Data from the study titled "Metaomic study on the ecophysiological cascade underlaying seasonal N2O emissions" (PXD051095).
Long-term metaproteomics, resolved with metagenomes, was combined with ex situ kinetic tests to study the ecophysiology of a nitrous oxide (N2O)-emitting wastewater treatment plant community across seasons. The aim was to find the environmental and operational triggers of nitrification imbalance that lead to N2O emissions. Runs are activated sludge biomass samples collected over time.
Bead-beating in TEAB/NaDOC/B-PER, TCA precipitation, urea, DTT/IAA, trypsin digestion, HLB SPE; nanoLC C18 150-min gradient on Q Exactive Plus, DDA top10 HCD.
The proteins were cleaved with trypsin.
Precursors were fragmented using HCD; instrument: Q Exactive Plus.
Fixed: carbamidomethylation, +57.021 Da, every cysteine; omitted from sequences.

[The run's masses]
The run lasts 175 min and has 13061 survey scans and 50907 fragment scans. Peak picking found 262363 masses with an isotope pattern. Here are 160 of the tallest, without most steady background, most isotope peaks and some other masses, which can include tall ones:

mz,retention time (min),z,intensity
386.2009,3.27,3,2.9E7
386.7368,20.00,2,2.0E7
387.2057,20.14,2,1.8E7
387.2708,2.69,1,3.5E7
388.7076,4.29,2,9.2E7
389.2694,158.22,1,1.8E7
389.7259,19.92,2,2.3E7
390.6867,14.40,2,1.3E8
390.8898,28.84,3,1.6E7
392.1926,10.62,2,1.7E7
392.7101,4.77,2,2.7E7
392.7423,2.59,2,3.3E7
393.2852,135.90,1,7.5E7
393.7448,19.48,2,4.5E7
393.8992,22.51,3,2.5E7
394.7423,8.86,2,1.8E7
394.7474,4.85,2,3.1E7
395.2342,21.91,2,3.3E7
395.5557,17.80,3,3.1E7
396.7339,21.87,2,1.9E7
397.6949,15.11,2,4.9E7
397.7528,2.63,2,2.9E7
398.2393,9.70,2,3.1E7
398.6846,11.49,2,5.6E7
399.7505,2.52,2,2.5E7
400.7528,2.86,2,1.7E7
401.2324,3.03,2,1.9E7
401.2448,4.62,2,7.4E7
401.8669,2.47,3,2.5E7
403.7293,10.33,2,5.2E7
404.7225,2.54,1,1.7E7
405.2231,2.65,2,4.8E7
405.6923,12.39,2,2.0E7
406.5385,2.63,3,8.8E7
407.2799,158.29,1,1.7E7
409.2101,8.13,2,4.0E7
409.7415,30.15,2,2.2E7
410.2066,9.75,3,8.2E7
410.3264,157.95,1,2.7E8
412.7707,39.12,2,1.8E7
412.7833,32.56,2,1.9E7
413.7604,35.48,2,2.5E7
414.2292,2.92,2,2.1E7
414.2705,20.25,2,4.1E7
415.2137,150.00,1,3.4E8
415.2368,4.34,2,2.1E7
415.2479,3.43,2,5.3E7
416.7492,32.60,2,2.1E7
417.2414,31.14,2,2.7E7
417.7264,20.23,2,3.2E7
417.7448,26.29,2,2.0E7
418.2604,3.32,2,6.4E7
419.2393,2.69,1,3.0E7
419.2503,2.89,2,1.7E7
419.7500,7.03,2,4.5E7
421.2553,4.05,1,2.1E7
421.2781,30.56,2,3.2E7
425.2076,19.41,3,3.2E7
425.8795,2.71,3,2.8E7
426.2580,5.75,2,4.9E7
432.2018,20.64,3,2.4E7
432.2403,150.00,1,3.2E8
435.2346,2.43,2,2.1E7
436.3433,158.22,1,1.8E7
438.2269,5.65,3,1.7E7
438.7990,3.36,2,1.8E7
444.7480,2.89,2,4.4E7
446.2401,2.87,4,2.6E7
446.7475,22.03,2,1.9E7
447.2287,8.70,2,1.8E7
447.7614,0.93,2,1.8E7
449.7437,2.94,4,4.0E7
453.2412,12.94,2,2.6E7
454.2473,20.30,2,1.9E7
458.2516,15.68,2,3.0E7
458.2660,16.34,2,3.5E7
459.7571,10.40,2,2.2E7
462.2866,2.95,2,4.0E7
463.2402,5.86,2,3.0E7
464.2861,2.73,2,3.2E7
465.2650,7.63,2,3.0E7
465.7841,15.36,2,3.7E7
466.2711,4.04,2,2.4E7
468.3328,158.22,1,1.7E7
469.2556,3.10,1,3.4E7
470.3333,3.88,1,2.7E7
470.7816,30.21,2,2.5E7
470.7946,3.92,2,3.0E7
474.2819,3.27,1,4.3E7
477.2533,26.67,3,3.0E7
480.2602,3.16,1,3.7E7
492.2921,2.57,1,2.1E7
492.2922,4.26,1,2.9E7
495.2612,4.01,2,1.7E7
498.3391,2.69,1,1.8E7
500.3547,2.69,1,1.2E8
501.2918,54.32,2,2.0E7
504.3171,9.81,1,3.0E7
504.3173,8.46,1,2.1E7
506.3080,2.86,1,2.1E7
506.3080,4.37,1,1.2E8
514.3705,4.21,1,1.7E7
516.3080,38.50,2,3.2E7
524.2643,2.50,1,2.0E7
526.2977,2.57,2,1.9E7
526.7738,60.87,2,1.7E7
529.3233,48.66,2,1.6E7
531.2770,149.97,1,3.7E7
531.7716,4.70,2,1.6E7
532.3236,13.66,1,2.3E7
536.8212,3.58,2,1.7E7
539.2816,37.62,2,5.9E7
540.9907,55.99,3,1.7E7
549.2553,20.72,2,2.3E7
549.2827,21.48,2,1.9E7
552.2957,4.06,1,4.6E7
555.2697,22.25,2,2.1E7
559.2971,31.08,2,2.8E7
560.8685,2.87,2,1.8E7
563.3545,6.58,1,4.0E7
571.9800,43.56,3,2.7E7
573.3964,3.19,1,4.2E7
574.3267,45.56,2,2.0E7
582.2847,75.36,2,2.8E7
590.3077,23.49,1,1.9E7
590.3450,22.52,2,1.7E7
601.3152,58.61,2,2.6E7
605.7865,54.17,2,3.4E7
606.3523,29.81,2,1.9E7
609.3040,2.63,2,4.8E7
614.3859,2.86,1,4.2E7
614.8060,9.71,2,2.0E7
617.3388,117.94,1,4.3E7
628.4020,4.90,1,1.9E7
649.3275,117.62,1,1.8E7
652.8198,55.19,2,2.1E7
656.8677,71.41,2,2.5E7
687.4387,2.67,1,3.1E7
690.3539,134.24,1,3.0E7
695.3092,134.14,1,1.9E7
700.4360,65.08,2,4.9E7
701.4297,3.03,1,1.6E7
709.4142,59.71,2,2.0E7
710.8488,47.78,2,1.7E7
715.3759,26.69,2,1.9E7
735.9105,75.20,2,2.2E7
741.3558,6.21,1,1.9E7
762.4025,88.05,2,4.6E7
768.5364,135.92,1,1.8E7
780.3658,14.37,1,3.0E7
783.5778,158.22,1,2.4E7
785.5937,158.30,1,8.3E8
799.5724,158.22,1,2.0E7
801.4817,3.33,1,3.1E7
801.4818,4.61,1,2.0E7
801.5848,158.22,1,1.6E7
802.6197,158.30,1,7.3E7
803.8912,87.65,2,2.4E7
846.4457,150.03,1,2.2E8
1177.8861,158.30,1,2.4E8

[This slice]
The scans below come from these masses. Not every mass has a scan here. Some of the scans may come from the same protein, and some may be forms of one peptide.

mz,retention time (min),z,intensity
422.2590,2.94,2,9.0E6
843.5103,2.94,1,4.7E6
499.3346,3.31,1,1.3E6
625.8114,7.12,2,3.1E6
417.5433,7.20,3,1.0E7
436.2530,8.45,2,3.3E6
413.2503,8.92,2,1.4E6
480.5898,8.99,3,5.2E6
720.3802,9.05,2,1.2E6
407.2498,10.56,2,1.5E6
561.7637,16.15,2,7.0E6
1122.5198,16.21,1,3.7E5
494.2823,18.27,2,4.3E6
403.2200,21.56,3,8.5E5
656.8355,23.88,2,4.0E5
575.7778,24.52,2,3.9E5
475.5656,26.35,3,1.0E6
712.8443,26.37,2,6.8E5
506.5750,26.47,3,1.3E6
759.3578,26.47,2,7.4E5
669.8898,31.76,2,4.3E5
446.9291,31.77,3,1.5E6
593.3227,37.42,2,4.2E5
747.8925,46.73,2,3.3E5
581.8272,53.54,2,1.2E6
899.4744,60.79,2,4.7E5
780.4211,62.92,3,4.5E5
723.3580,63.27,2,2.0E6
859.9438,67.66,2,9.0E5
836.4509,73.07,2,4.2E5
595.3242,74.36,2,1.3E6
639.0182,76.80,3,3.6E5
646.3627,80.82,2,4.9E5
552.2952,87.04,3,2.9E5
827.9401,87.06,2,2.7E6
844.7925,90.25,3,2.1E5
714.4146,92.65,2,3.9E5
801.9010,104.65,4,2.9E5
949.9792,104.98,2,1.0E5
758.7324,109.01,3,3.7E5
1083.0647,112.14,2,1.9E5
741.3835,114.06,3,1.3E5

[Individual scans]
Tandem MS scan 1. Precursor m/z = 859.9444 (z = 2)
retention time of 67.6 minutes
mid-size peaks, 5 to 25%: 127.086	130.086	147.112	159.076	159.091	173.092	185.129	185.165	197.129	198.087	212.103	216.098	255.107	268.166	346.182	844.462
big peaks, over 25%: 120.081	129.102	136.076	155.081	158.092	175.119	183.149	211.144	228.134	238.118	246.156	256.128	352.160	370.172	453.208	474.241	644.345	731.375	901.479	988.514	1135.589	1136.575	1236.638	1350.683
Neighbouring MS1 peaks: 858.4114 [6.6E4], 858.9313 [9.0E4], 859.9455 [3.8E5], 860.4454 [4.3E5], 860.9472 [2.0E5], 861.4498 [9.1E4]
Call: IPGTNTFSGITGVGAGNR
Match confidence: secure, 99%
Protein: Outer membrane porin protein 32 (AW09_001167, A0A080LXJ0, Candidatus Accumulibacter)
Peak annotations:
120.081 → imm F
127.086 → PG-CO internal
155.081 → PG internal
158.092 → y1-NH3
159.076 → GT internal
175.119 → y1
183.149 → a2
198.087 → TN-H2O internal
211.144 → b2
216.098 → TN internal
228.134 → VGA internal
238.118 → PGT-H2O internal
256.128 → PGT internal
268.166 → b3
346.182 → y3
370.172 → PGTN internal
474.241 → y5
731.375 → b7
844.462 → y9
901.479 → y10
988.514 → b10
1135.589 → y12
1236.638 → y13
1350.683 → y14

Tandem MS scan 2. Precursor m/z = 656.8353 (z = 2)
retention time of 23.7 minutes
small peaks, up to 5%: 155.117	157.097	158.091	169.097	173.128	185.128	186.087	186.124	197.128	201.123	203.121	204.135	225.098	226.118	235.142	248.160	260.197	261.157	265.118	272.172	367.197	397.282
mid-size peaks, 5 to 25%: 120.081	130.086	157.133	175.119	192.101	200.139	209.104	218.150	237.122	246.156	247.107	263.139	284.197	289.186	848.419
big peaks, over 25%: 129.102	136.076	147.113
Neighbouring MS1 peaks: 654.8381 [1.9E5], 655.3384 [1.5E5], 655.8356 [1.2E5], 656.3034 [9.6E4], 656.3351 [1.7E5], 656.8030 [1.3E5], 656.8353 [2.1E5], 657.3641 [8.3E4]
Call: YTAKDEAMLAAK at M+1
Match confidence: secure, 99%
Protein: Cytochrome c551 (nirM_1, A0A080LT27, Candidatus Accumulibacter)
Peak annotations:
129.102 → y1-H2O
130.086 → y1-NH3
136.076 → imm Y
147.113 → y1
200.139 → y2-H2O
201.123 → y2-NH3
218.150 → y2
237.122 → a2
247.107 → b2-H2O
265.118 → b2
289.186 → y3
367.197 → y7++
848.419 → y8

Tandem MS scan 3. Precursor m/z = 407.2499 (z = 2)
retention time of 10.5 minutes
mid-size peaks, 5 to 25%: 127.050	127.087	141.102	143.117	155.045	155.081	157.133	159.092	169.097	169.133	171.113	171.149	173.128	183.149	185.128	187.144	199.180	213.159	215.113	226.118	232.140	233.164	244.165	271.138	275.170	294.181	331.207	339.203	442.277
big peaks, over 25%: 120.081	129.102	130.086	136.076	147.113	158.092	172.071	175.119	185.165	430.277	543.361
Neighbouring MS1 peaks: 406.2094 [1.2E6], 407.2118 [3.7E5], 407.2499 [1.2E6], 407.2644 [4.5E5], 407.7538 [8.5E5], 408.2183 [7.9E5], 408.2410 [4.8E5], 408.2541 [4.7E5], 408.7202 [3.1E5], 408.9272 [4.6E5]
Call: GNVIVVGR
Match confidence: uncertain, 50%
Other candidates: GNVLVVGR - uncertain, 50%
Protein: Argininosuccinate synthase (argG, A0A5S4EPV2, Candidatus Accumulibacter)
Peak annotations (first sequence):
155.045 → b2-NH3
158.092 → y1-NH3
172.071 → b2
175.119 → y1
215.113 → y2-NH3
232.140 → y2
271.138 → b3
331.207 → y3
430.277 → y4
543.361 → y5

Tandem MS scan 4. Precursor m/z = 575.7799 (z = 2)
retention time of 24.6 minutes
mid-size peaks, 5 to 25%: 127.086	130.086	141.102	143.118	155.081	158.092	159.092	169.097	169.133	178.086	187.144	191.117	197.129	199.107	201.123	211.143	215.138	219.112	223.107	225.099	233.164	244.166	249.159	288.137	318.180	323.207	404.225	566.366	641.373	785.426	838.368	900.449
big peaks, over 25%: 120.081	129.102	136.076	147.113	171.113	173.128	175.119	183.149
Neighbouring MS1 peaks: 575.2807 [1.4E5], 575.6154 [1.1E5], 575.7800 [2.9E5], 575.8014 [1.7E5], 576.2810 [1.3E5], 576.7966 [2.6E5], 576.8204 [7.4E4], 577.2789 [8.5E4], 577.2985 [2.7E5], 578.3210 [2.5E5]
Call: TPLSTMDQTR at M+1
Match confidence: uncertain, 55%
Protein: Putative Acyl-CoA dehydrogenase (BN381_210093, R4YYG4, Candidatus Neomicrothrix), if the peptide is right
Peak annotations:
158.092 → y1-NH3
171.113 → a2
175.119 → y1
199.107 → b2
404.225 → y3
838.368 → y7

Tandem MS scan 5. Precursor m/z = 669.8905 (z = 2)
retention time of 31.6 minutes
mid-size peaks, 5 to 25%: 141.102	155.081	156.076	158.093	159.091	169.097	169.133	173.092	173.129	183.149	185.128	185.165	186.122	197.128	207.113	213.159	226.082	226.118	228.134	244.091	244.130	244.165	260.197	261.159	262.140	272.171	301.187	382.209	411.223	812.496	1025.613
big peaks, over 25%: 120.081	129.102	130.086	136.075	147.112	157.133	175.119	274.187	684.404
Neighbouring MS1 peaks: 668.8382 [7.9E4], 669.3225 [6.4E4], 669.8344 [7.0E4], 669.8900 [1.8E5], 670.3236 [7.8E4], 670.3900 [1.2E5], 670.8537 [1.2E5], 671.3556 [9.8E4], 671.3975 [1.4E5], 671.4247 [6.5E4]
Call: AIENVKPALEVR
Match confidence: secure, 99%
Protein: Small ribosomal subunit protein uS7 (rpsG, R4YXW0, Candidatus Neomicrothrix)
Peak annotations:
157.133 → a2
158.093 → y1-NH3
175.119 → y1
185.128 → b2
274.187 → y2
411.223 → PALE internal
684.404 → y6
812.496 → y7
1025.613 → y9

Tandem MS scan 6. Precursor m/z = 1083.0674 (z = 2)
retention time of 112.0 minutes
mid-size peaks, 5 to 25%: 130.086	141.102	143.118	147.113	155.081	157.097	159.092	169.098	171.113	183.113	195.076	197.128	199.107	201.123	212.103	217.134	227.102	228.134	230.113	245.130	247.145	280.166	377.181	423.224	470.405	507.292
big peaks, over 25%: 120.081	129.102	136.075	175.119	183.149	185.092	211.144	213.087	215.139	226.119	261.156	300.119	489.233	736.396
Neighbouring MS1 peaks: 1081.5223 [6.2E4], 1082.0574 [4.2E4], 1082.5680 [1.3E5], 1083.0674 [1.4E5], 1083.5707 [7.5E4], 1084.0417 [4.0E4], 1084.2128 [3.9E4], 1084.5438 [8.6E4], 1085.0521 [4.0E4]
Call: ELSPDPIYDSVLVTQFVNK at M+1
Match confidence: uncertain, 50%
Protein: Small ribosomal subunit protein uS7 (rpsG, R4YXW0, Candidatus Neomicrothrix), if the peptide is right
Peak annotations:
120.081 → imm F
129.102 → y1-H2O
130.086 → y1-NH3
136.075 → imm Y
147.113 → y1
215.139 → a2
261.156 → y2
300.119 → SPD internal
377.181 → TQF internal
423.224 → PDPI internal
489.233 → DPIY internal
507.292 → y4
736.396 → y6

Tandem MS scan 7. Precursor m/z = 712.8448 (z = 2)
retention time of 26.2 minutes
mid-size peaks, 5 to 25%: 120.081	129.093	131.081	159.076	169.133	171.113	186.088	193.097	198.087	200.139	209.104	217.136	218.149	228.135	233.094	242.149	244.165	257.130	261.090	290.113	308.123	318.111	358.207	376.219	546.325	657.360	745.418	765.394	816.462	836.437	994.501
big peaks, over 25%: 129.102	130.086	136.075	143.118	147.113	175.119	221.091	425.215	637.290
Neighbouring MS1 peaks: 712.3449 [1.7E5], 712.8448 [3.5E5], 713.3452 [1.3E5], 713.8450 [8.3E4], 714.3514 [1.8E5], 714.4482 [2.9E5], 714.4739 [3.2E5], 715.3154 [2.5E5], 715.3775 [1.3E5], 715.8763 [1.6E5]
Call: YGSADNAAQGLGTAK at M+1
Match confidence: probable, 90%
Peak annotations:
129.102 → y1-H2O
130.086 → y1-NH3
136.075 → imm Y
147.113 → y1
193.097 → a2
200.139 → y2-H2O
218.149 → y2
221.091 → b2
228.135 → GLG internal
290.113 → b3-H2O
308.123 → b3
358.207 → y4-H2O
376.219 → y4
546.325 → y6
657.360 → y7-NH3
745.418 → y8
816.462 → y9

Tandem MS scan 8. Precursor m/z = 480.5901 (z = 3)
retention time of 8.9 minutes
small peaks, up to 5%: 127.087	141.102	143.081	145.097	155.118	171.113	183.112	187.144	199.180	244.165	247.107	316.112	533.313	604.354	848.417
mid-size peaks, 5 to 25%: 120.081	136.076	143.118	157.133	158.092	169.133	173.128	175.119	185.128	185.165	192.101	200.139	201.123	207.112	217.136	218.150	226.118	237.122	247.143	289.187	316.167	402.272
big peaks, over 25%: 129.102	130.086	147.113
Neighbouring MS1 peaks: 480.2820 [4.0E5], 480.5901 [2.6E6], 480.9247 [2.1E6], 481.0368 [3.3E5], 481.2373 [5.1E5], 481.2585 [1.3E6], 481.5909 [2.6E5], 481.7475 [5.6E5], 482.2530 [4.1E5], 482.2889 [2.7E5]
Call: KYTAKDEAMLAAK
Match confidence: secure, 99%
Protein: Cytochrome c551 (nirM_1, A0A080LT27, Candidatus Accumulibacter)
Peak annotations:
129.102 → y1-H2O
130.086 → y1-NH3
136.076 → imm Y
145.097 → y3++
147.113 → y1
200.139 → y2-H2O
201.123 → y2-NH3
218.150 → y2
289.187 → y3
316.112 → DEA internal
316.167 → AML internal
402.272 → y4
533.313 → y5
604.354 → y6
848.417 → y8

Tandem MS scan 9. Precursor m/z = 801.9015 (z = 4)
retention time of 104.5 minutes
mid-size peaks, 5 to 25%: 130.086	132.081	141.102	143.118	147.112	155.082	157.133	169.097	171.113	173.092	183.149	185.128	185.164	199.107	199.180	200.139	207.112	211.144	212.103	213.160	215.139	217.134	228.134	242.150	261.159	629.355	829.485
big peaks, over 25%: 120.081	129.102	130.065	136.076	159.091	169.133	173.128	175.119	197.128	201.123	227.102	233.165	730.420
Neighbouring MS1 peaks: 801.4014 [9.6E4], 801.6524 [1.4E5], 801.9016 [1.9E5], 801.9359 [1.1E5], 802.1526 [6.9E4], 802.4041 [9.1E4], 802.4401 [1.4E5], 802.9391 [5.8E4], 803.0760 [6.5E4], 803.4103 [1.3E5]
Call: TVIAYEPVWAIGTGVTASDDEAQQAHAFVR at M+2
Match confidence: outside chance, 25%
Protein: Triosephosphate isomerase (tpiA, A0A5S4ETS4, Candidatus Accumulibacter), if the peptide is right
Peak annotations:
120.081 → imm F
136.076 → imm Y
143.118 → IG-CO internal
155.082 → TA-H2O internal
157.133 → IA-CO internal
159.091 → imm W
169.133 → PV-CO internal
171.113 → IG internal
173.092 → TA internal
173.128 → a2
175.119 → y1
185.128 → IA internal
185.164 → VI-CO internal
197.128 → PV internal
199.107 → EP-CO internal
201.123 → b2
213.160 → VI internal
227.102 → EP internal
242.150 → AIG internal
629.355 → y5

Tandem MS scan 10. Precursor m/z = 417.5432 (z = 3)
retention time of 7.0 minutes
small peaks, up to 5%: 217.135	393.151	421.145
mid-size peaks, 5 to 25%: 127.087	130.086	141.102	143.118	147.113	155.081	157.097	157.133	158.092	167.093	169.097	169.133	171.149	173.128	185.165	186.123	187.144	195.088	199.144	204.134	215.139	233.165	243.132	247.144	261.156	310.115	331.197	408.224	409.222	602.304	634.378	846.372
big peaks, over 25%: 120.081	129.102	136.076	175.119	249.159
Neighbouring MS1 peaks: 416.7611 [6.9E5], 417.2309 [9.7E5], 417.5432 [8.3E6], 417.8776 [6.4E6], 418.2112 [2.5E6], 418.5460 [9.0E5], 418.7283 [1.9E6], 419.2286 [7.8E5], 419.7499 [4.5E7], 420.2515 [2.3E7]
Call: KYIEDGHFGGK
Match confidence: secure, 99%
Protein: a variant or close relative of K(+)-insensitive pyrophosphate-energized proton pump (hppA, A0A6A7RSJ2, Candidatus Accumulibacter)
Peak annotations:
120.081 → imm F
129.102 → y1-H2O
130.086 → y1-NH3
136.076 → imm Y
147.113 → y1
167.093 → GH-CO internal
186.123 → y2-H2O
195.088 → GH internal
204.134 → y2
215.139 → IE-CO internal
243.132 → IE internal
261.156 → y3
310.115 → DGH internal
408.224 → y4
602.304 → y6
846.372 → y8

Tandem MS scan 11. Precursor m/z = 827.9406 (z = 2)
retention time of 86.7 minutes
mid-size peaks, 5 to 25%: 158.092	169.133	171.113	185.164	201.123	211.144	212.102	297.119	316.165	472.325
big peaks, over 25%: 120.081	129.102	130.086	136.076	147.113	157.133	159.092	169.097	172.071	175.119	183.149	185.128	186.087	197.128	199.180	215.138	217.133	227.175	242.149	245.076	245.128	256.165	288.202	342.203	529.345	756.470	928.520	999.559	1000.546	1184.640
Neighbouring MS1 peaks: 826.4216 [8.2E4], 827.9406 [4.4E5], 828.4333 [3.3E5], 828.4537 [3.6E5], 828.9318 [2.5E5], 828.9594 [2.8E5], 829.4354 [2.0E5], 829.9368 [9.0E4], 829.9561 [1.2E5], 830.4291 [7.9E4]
Call: LLDEGQAGDNIGALLR
Match confidence: secure, 99%
Protein: Elongation factor Tu (tuf, A0A936NAC7, Candidatus Neomicrothrix)
Peak annotations:
158.092 → y1-NH3
175.119 → y1
199.180 → a2
227.175 → b2
242.149 → IGA internal
288.202 → y2
342.203 → b3
472.325 → y4
529.345 → y5
756.470 → y7
928.520 → y9
999.559 → y10
1184.640 → y12

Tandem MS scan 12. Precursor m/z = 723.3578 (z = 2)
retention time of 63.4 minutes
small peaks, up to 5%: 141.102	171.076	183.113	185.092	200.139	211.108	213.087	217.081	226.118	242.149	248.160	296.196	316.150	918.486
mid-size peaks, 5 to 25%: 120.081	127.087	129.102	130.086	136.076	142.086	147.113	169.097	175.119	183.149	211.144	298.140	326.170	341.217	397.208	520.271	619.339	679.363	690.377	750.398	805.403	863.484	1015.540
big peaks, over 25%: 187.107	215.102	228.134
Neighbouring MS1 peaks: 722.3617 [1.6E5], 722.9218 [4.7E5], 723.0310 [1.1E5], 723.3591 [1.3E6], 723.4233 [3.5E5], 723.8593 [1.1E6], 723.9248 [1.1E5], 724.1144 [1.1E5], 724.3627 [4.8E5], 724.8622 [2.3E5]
Call: DVTDPLDAVGNTTK
Match confidence: secure, 99%
Protein: K(+)-insensitive pyrophosphate-energized proton pump (hppA, A0A6A7RSJ2, Candidatus Accumulibacter)
Peak annotations:
129.102 → y1-H2O
130.086 → y1-NH3
147.113 → y1
183.149 → PL-CO internal
185.092 → DP-CO internal
187.107 → a2
211.144 → PL internal
213.087 → DP internal
215.102 → b2
217.081 → TD internal
228.134 → AVG internal
248.160 → y2
298.140 → b3-H2O
316.150 → b3
326.170 → DPL internal
397.208 → PLDA internal
520.271 → y5
619.339 → y6
690.377 → y7
805.403 → y8
918.486 → y9
1015.540 → y10

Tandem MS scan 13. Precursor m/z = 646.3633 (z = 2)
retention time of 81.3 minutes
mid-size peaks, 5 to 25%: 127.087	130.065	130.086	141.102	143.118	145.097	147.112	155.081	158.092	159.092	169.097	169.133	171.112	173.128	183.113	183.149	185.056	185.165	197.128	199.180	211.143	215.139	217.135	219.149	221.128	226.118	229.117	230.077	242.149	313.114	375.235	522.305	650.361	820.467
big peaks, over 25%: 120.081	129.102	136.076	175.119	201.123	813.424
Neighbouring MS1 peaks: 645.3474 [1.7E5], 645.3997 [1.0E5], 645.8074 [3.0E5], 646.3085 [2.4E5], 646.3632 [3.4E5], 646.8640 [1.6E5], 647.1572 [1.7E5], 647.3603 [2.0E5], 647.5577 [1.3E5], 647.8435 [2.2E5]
Call: FVGPAGLLQAYR
Match confidence: uncertain, 45%
Other candidates: VERRTFQLSR - outside chance, 20%
Protein: Succinate dehydrogenase iron-sulfur subunit (SAMN05421863_102455, A0A1I4Q3A3, Nitrosomonas communis), if the peptide is right
Peak annotations (first sequence):
120.081 → imm F
136.076 → imm Y
158.092 → y1-NH3
175.119 → y1
219.149 → a2
226.118 → GPA internal
242.149 → AGL internal
650.361 → y5
820.467 → y7

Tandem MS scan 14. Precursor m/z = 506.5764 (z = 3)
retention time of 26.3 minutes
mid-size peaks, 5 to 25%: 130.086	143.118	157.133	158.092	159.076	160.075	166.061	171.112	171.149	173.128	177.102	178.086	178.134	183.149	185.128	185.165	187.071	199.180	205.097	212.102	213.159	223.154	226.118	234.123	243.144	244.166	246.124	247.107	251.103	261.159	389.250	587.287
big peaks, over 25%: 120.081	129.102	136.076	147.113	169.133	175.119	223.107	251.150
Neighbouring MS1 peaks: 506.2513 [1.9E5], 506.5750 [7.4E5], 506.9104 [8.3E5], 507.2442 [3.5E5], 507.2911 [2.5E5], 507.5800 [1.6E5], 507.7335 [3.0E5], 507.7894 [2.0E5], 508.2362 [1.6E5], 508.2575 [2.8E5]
Call: SYFGETDETVNKK
Match confidence: probable, 85%
Protein: Triosephosphate isomerase (tpiA, A0A5S4ETS4, Candidatus Accumulibacter)
Peak annotations:
120.081 → imm F
129.102 → y1-H2O
130.086 → y1-NH3
136.076 → imm Y
147.113 → y1
159.076 → GE-CO internal
177.102 → FG-CO internal
187.071 → GE internal
205.097 → FG internal
223.107 → a2
243.144 → NK internal
251.103 → b2
389.250 → y3

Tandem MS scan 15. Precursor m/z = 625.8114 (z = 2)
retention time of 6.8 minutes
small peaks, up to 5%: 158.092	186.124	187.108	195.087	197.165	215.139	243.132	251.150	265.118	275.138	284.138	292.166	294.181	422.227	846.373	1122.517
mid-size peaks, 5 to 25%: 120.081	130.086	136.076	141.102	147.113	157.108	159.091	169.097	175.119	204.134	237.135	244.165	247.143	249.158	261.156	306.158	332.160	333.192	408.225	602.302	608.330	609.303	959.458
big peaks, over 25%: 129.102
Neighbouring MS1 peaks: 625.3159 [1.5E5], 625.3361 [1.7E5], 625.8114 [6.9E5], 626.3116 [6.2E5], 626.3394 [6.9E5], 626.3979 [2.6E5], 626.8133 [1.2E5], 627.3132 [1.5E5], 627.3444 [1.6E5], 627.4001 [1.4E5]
The same neutral mass as scan 10, at another charge and at about the same time. Shared peaks include scan 10's y1, y2, y3, y4, y6 and y8.
Call: KYIEDGHFGGK
Match confidence: secure, 99%
Protein: a variant or close relative of K(+)-insensitive pyrophosphate-energized proton pump (hppA, A0A6A7RSJ2, Candidatus Accumulibacter)
Peak annotations:
120.081 → imm F
129.102 → y1-H2O
130.086 → y1-NH3
136.076 → imm Y
147.113 → y1
186.124 → y2-H2O
187.108 → y2-NH3
204.134 → y2
261.156 → y3
275.138 → b2-NH3
292.166 → b2
408.225 → y4
602.302 → y6
846.373 → y8
959.458 → y9
1122.517 → y10

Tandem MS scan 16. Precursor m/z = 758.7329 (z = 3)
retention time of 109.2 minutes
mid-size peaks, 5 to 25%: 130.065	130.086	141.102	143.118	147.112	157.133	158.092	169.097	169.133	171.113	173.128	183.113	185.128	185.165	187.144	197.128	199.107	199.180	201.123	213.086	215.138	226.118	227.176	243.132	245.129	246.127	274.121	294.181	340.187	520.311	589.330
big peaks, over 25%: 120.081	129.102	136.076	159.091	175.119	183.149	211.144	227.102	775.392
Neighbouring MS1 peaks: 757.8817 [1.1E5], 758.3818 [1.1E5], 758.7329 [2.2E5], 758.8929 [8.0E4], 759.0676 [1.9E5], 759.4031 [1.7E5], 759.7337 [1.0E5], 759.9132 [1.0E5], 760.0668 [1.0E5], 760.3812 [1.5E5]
Call: KVQSLDMTPIICIGETLAER
Match confidence: uncertain, 60%
Protein: Triosephosphate isomerase (tpiA, A0A5S4ETS4, Candidatus Accumulibacter), if the peptide is right
Peak annotations:
158.092 → y1-NH3
175.119 → y1
211.144 → b2-NH3
589.330 → y5
775.392 → y7

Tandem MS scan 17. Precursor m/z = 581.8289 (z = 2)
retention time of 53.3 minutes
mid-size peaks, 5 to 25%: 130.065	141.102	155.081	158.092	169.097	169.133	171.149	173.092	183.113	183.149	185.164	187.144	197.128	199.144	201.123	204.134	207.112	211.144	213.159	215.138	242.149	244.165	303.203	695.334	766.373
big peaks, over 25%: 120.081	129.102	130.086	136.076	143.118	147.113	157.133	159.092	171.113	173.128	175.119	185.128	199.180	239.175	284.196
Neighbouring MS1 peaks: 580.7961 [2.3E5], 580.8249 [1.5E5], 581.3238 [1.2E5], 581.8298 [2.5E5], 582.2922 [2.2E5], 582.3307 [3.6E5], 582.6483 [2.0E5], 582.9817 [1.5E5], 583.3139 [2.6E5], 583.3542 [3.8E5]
Call: VALIAGYGDVGK
Match confidence: secure, 99%
Protein: Adenosylhomocysteinase (ahcY, A0A080LTW4, Candidatus Accumulibacter)
Peak annotations:
129.102 → y1-H2O
130.086 → y1-NH3
136.076 → imm Y
143.118 → a2
147.113 → y1
171.113 → b2
204.134 → y2
242.149 → IAG internal
284.196 → b3
303.203 → y3
695.334 → y7
766.373 → y8

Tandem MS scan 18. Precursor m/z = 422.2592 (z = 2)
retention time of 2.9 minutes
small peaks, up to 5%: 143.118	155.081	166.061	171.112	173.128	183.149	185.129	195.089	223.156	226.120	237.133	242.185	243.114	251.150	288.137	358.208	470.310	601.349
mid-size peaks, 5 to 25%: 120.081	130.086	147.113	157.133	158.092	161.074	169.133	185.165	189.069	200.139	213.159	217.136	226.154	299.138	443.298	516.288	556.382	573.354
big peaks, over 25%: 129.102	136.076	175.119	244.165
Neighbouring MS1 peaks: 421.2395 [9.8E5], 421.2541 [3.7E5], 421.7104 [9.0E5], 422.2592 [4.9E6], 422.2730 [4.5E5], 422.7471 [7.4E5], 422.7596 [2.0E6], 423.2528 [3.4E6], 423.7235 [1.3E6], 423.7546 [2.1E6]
Call: GMVLAKPK
Match confidence: probable, 95%
Protein: Elongation factor Tu (tufB, A0A0K2G9S8, Nitrospira moscoviensis)
Peak annotations:
129.102 → y1-H2O
130.086 → y1-NH3
147.113 → y1
161.074 → a2
189.069 → b2
226.154 → y2-H2O
244.165 → y2
288.137 → b3
443.298 → y4
556.382 → y5

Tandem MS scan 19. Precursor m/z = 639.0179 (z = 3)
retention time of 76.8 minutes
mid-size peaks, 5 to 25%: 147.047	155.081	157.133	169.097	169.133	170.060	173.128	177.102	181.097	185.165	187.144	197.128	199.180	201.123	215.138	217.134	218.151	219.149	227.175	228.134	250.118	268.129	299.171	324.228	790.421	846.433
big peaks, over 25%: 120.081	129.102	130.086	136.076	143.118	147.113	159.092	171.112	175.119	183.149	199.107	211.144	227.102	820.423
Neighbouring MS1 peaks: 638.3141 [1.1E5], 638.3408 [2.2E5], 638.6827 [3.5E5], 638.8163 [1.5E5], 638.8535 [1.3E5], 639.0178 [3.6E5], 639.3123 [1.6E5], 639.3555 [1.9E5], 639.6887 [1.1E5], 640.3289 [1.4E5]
Call: QAVLGAGLPTSVPCTTLTK at M+1
Match confidence: uncertain, 55%
Protein: Acetyl-CoA C-acyltransferase (E4Q23_03985, A0ABX1TRW8, Candidatus Accumulibacter), if the peptide is right
Peak annotations:
129.102 → y1-H2O
130.086 → y1-NH3
147.113 → y1
299.171 → b3
820.423 → y7

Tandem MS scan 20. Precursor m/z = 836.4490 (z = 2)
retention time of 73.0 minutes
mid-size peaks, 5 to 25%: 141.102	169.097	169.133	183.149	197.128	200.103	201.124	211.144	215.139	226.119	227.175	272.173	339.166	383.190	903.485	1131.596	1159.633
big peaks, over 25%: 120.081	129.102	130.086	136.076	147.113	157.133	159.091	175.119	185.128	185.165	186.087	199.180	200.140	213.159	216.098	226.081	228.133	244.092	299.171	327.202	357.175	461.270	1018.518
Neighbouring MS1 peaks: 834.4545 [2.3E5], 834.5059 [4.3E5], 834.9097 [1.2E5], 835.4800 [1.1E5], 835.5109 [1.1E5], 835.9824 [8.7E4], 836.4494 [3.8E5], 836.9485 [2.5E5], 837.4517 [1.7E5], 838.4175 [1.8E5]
Call: LANELLDASNGIGASVK
Match confidence: probable, 90%
Protein: Small ribosomal subunit protein uS7 (rpsG, R4YXW0, Candidatus Neomicrothrix)
Peak annotations:
129.102 → y1-H2O
130.086 → y1-NH3
147.113 → y1
157.133 → a2
185.128 → b2
216.098 → GAS internal
228.133 → GIG internal
299.171 → b3
339.166 → NEL-H2O internal
357.175 → NEL internal
461.270 → y5
903.485 → y10
1018.518 → y11
1131.596 → y12

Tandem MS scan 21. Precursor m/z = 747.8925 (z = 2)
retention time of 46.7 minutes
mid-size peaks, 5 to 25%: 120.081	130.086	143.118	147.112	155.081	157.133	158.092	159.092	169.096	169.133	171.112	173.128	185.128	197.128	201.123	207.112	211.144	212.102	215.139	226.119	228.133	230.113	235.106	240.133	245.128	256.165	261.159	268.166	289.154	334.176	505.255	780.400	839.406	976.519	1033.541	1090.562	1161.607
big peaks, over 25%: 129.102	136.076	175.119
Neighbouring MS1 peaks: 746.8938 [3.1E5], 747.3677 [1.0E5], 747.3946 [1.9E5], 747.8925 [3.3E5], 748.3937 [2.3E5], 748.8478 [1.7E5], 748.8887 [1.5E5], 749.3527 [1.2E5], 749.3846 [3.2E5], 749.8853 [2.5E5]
Call: VAYAGGPVGAYSQVR
Match confidence: probable, 90%
Protein: Quinone oxidoreductase 1 (qorA_1, A0A080LYT3, Candidatus Accumulibacter)
Peak annotations:
136.076 → imm Y
143.118 → a2
155.081 → GP internal
158.092 → y1-NH3
169.133 → PV-CO internal
171.112 → b2
175.119 → y1
197.128 → PV internal
207.112 → AY-CO internal
212.102 → GGP internal
228.133 → QV internal
235.106 → AY internal
334.176 → b3
780.400 → y7
976.519 → y9
1033.541 → y10
1090.562 → y11
1161.607 → y12

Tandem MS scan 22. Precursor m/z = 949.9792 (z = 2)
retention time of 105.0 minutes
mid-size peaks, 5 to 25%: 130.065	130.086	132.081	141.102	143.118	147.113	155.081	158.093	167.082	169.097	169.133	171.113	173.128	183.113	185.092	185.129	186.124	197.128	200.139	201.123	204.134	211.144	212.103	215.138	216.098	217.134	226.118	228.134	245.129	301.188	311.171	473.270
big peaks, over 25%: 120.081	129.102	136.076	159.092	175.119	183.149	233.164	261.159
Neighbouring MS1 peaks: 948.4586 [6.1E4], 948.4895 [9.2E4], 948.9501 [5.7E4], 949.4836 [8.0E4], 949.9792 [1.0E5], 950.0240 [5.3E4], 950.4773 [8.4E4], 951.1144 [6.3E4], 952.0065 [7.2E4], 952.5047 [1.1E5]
Call: GATVGELPRHTFSAWNR
Match confidence: outside chance, 30%
Peak annotations:
120.081 → imm F
158.093 → y1-NH3
159.092 → imm W
175.119 → y1
212.103 → b3-H2O
311.171 → b4-H2O

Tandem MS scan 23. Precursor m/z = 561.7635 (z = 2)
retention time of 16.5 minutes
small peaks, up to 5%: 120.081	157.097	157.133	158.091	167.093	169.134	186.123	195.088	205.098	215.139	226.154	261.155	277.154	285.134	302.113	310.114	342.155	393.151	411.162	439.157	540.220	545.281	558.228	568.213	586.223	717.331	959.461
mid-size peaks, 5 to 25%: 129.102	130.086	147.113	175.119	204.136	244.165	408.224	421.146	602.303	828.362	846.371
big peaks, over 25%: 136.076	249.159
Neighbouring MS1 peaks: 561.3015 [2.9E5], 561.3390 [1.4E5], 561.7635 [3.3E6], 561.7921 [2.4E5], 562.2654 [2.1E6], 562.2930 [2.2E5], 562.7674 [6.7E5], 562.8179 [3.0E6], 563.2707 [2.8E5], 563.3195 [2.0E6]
Relative to scan 10, the neutral mass is about 128.10 Da lighter. Recurring here: that scan's y1, y2, y3, y4, y6 and y8.
Call: YIEDGHFGGK
Match confidence: secure, 99%
Protein: a variant or close relative of K(+)-insensitive pyrophosphate-energized proton pump (hppA, A0A6A7RSJ2, Candidatus Accumulibacter)
Peak annotations:
120.081 → imm F
129.102 → y1-H2O
130.086 → y1-NH3
136.076 → imm Y
147.113 → y1
167.093 → GH-CO internal
186.123 → y2-H2O
195.088 → GH internal
204.136 → y2
205.098 → FG internal
249.159 → a2
261.155 → y3
277.154 → b2
285.134 → HF internal
310.114 → DGH internal
342.155 → GHF internal
408.224 → y4
439.157 → EDGH internal
545.281 → y5
602.303 → y6
717.331 → y7
828.362 → y8-H2O
846.371 → y8
959.461 → y9

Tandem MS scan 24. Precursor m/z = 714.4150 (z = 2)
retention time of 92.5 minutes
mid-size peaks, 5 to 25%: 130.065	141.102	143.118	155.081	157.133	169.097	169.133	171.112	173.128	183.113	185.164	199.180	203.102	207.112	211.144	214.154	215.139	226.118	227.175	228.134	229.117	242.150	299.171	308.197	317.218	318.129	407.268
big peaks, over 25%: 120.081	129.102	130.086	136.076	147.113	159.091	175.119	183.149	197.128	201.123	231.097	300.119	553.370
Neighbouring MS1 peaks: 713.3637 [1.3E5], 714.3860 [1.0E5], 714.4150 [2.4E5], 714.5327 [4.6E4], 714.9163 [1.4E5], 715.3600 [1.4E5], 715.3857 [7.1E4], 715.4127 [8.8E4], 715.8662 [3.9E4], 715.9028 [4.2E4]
Call: TESILMSLPPIVK
Match confidence: uncertain, 45%
Other candidates: TESILMSLPPLVK - uncertain, 45%
Protein: Oxygen-dependent coproporphyrinogen-III oxidase (hemF, A0A285C2F2, Nitrosomonas ureae)
Peak annotations (first sequence):
129.102 → y1-H2O
130.086 → y1-NH3
147.113 → y1
203.102 → a2
231.097 → b2
300.119 → b3-H2O
308.197 → LPP internal
318.129 → b3
407.268 → PPIV internal
553.370 → y5

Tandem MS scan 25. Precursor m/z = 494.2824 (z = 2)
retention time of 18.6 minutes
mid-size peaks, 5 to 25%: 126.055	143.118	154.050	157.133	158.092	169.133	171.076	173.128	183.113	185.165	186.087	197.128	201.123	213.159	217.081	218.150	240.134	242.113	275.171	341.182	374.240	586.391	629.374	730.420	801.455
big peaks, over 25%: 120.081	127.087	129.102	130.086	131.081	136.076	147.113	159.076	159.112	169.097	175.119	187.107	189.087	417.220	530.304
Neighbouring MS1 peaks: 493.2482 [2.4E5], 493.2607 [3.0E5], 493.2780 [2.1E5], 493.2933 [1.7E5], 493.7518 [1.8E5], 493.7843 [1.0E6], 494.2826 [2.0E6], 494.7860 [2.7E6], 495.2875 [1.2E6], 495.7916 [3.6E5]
Call: VSATVLGQGR
Match confidence: secure, 99%
Protein: Large ribosomal subunit protein bL21 (rplU, A0A1H5VY40, Nitrosomonas ureae)
Peak annotations:
158.092 → y1-NH3
159.112 → a2
169.097 → b2-H2O
175.119 → y1
187.107 → b2
240.134 → b3-H2O
341.182 → b4-H2O
417.220 → y4
530.304 → y5
629.374 → y6
730.420 → y7
801.455 → y8

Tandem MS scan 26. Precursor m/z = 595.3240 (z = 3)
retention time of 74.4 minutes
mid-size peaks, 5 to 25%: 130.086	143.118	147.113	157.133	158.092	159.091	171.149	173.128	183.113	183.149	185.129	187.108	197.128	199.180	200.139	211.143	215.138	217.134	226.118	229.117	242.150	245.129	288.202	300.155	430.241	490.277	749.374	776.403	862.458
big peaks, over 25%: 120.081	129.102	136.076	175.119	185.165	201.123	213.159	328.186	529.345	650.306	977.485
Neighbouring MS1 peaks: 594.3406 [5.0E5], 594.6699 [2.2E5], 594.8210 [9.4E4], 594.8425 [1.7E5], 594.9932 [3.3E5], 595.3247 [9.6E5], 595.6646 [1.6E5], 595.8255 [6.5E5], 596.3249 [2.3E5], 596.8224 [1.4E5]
Call: KLLDEGQAGDN[+0.9840]IGALLR
Match confidence: outside chance, 25%
Other candidates: KLLDEGQ[+0.9840]AGDNIGALLR - outside chance, 20%; KLLDEGQAGDNIGALLR at M+1 - outside chance, 10%
Protein: Elongation factor Tu (tuf, A0A936NAC7, Candidatus Neomicrothrix), if the peptide is right
Peak annotations (first sequence):
158.092 → y1-NH3
175.119 → y1
288.202 → y2
529.345 → y5

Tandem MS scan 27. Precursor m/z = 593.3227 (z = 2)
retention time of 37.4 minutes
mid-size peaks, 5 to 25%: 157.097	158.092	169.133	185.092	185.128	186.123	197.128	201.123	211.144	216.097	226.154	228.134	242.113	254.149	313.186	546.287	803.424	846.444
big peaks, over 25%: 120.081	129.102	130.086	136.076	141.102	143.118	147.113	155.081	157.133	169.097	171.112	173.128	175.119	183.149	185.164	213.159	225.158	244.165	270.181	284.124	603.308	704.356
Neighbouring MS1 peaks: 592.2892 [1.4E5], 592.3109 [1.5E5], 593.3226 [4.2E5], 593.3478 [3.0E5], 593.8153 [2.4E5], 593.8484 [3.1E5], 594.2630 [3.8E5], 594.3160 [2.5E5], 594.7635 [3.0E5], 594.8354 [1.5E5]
Call: LPADMVVTNPK at M+1
Match confidence: uncertain, 40%
Protein: Periplasmic nitrate reductase (napA, A0ABX1TYP4, Candidatus Accumulibacter), if the peptide is right
Peak annotations:
129.102 → y1-H2O
130.086 → y1-NH3
147.113 → y1
183.149 → a2
211.144 → b2
226.154 → y2-H2O
244.165 → y2

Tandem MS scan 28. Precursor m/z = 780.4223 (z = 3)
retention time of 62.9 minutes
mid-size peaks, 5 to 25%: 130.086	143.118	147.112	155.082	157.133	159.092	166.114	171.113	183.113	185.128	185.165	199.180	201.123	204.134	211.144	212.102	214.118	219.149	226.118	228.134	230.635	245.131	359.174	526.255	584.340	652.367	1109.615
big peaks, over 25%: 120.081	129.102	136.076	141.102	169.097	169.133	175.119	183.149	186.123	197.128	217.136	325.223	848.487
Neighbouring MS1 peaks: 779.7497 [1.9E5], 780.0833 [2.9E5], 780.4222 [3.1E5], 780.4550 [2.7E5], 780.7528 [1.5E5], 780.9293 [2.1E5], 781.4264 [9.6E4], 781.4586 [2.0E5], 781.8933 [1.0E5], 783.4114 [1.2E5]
Call: IMNVLGRPIDEAGPIATEERR at M+2
Match confidence: favoured, 80%
Protein: ATP synthase subunit beta (atpD, A0A5S4ENN3, Candidatus Accumulibacter), if the peptide is right
Peak annotations:
166.114 → y2++
175.119 → y1
217.136 → a2
226.118 → AGP internal
230.635 → y3++
245.131 → b2
359.174 → b3
1109.615 → b10

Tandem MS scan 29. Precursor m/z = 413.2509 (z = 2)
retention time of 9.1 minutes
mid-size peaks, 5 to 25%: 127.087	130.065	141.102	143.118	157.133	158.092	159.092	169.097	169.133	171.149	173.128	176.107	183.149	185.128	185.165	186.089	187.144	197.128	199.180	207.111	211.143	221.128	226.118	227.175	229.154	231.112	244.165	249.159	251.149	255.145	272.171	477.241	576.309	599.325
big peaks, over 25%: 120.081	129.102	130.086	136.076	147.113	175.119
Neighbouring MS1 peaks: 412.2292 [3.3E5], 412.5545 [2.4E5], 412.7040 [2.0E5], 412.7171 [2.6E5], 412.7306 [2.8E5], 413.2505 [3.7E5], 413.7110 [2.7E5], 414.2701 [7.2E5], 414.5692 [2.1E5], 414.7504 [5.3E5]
Call: LANVVGPR
Match confidence: probable, 85%
Protein: Nucleotide sugar epimerase (CRU78_04945, A0A6A7RR85, Candidatus Accumulibacter)
Peak annotations:
157.133 → a2
158.092 → y1-NH3
175.119 → y1
185.128 → b2
255.145 → y2-NH3
272.171 → y2

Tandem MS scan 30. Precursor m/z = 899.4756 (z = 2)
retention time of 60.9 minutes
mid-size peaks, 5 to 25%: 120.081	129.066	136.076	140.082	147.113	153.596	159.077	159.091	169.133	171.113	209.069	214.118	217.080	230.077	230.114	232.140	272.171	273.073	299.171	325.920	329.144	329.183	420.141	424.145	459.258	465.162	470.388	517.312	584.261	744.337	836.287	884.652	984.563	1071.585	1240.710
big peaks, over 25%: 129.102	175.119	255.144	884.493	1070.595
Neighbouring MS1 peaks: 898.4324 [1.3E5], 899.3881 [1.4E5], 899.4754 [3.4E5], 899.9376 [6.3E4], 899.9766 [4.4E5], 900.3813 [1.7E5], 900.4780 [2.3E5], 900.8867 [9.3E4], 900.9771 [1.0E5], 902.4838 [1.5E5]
Call: VNN[+0.9840]TGAGISVPVGNATIGR
Match confidence: favoured, 80%
Protein: ATP synthase subunit beta (atpD, A0A5S4ENN3, Candidatus Accumulibacter), if the peptide is right
Peak annotations:
129.066 → GA internal
159.077 → TG internal
171.113 → GI internal
175.119 → y1
214.118 → b2
217.080 → N[+0.9840]T internal
230.077 → NN[+0.9840] internal
230.114 → TGA internal
232.140 → y2
299.171 → GAGI internal
329.144 → b3
329.183 → AGIS internal
517.312 → y5
884.493 → y9
1070.595 → y11
1240.710 → y13

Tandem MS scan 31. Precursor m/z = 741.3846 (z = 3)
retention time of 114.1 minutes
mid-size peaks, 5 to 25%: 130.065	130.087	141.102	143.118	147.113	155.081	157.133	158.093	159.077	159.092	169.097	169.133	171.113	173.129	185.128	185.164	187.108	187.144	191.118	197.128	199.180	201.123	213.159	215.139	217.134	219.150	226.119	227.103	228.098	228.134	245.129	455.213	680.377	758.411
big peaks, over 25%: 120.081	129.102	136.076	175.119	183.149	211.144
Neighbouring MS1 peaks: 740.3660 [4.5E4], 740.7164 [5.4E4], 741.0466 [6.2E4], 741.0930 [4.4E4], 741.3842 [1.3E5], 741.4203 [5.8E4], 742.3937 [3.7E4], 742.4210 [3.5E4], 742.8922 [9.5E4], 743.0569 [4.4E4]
Call: DLDRPFLMPIEDVFSITGR at M+1
Match confidence: outside chance, 35%
Protein: Elongation factor Tu (tuf, A0A936NAC7, Candidatus Neomicrothrix), if the peptide is right
Peak annotations:
120.081 → imm F
158.093 → y1-NH3
175.119 → y1
201.123 → a2
455.213 → PIED internal
680.377 → y6

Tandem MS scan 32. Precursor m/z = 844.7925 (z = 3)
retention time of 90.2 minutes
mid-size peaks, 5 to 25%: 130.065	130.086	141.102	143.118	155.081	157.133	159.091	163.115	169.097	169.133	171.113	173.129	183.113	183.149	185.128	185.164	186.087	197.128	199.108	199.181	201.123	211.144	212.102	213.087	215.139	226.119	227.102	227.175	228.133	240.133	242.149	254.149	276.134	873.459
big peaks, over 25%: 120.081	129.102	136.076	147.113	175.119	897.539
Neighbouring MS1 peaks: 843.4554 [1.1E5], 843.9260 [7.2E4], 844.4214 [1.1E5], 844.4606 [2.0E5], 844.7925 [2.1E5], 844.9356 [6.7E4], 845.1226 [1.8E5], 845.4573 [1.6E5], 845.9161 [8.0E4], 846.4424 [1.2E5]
Call: RTPVGSFQGQFSAVTAPELGAVAIK at M+1
Match confidence: uncertain, 60%
Protein: Acetyl-CoA C-acyltransferase (E4Q23_03985, A0ABX1TRW8, Candidatus Accumulibacter), if the peptide is right
Peak annotations:
120.081 → imm F
129.102 → y1-H2O
130.086 → y1-NH3
147.113 → y1
228.133 → GAV internal
242.149 → LGA internal
254.149 → PVG internal
873.459 → b8
897.539 → y9

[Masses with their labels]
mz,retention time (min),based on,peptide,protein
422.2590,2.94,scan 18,GMVLAKPK,tufB
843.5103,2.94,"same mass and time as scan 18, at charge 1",GMVLAKPK,tufB
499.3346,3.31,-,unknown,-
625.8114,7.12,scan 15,KYIEDGHFGGK,a variant or close relative of hppA
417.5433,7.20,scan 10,KYIEDGHFGGK,a variant or close relative of hppA
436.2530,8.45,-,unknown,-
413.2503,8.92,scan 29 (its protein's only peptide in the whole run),LANVVGPR,Nucleotide sugar epimerase (A0A6A7RR85) (rests on one peptide)
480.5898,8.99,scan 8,KYTAKDEAMLAAK,Cytochrome c551 (A0A080LT27)
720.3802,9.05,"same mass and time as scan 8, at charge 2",KYTAKDEAMLAAK,Cytochrome c551 (A0A080LT27)
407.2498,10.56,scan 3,GNVIVVGR (I or L uncertain),argG
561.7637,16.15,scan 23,YIEDGHFGGK,a variant or close relative of hppA
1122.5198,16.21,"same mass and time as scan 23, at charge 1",YIEDGHFGGK,a variant or close relative of hppA
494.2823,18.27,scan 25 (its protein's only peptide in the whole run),VSATVLGQGR,rplU (rests on one peptide)
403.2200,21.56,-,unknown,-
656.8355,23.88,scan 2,YTAKDEAMLAAK at M+1,Cytochrome c551 (A0A080LT27)
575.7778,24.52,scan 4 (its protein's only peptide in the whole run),TPLSTMDQTR at M+1 (uncertain),"Putative Acyl-CoA dehydrogenase (R4YYG4), if the peptide is right (rests on one peptide)"
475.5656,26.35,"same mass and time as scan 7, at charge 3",YGSADNAAQGLGTAK at M+1,-
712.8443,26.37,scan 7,YGSADNAAQGLGTAK at M+1,-
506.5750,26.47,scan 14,SYFGETDETVNKK,tpiA
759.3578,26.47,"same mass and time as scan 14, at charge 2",SYFGETDETVNKK,tpiA
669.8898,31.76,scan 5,AIENVKPALEVR,rpsG
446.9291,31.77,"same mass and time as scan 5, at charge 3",AIENVKPALEVR,rpsG
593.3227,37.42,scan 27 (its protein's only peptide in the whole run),LPADMVVTNPK at M+1 (only a guess),"napA, if the peptide is right (rests on one peptide)"
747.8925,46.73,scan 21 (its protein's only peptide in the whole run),VAYAGGPVGAYSQVR,Quinone oxidoreductase 1 (A0A080LYT3) (rests on one peptide)
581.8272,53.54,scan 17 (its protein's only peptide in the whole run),VALIAGYGDVGK,ahcY (rests on one peptide)
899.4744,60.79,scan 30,VNN[+0.9840]TGAGISVPVGNATIGR (uncertain),"atpD, if the peptide is right"
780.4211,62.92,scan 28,IMNVLGRPIDEAGPIATEERR at M+2 (uncertain),"atpD, if the peptide is right"
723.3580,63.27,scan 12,DVTDPLDAVGNTTK,hppA
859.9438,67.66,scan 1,IPGTNTFSGITGVGAGNR,Outer membrane porin protein 32 (A0A080LXJ0)
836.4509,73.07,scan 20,LANELLDASNGIGASVK,rpsG
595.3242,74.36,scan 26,KLLDEGQAGDN[+0.9840]IGALLR (only a guess),"tuf, if the peptide is right"
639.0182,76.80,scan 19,QAVLGAGLPTSVPCTTLTK at M+1 (uncertain),"Acetyl-CoA C-acyltransferase (A0ABX1TRW8), if the peptide is right"
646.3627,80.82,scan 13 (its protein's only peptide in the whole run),FVGPAGLLQAYR (only a guess),"Succinate dehydrogenase iron-sulfur subunit (A0A1I4Q3A3), if the peptide is right (rests on one peptide)"
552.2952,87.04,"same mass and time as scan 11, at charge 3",LLDEGQAGDNIGALLR,tuf
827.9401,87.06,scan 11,LLDEGQAGDNIGALLR,tuf
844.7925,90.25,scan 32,RTPVGSFQGQFSAVTAPELGAVAIK at M+1 (uncertain),"Acetyl-CoA C-acyltransferase (A0ABX1TRW8), if the peptide is right"
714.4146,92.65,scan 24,TESILMSLPPIVK (I or L uncertain),hemF
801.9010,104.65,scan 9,TVIAYEPVWAIGTGVTASDDEAQQAHAFVR at M+2 (only a guess),"tpiA, if the peptide is right"
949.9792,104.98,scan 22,GATVGELPRHTFSAWNR (only a guess),-
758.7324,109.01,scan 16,KVQSLDMTPIICIGETLAER (uncertain),"tpiA, if the peptide is right"
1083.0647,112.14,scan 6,ELSPDPIYDSVLVTQFVNK at M+1 (uncertain),"rpsG, if the peptide is right"
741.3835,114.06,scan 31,DLDRPFLMPIEDVFSITGR at M+1 (only a guess),"tuf, if the peptide is right"

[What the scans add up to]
- Scans 2 and 8: 2 peptides of Cytochrome c551 (nirM_1, A0A080LT27, Candidatus Accumulibacter). These scans cover residues 55-67 of its 103 residues.
- Scans 5 and 20: 2 peptides of Small ribosomal subunit protein uS7 (rpsG, R4YXW0, Candidatus Neomicrothrix). These scans cover residues 65-76 and 120-136 of its 156 residues. Scan 6 may belong here too.
- Scans 10, 12, 15 and 23: 3 peptides of K(+)-insensitive pyrophosphate-energized proton pump (hppA, A0A6A7RSJ2, Candidatus Accumulibacter) or of its close relatives.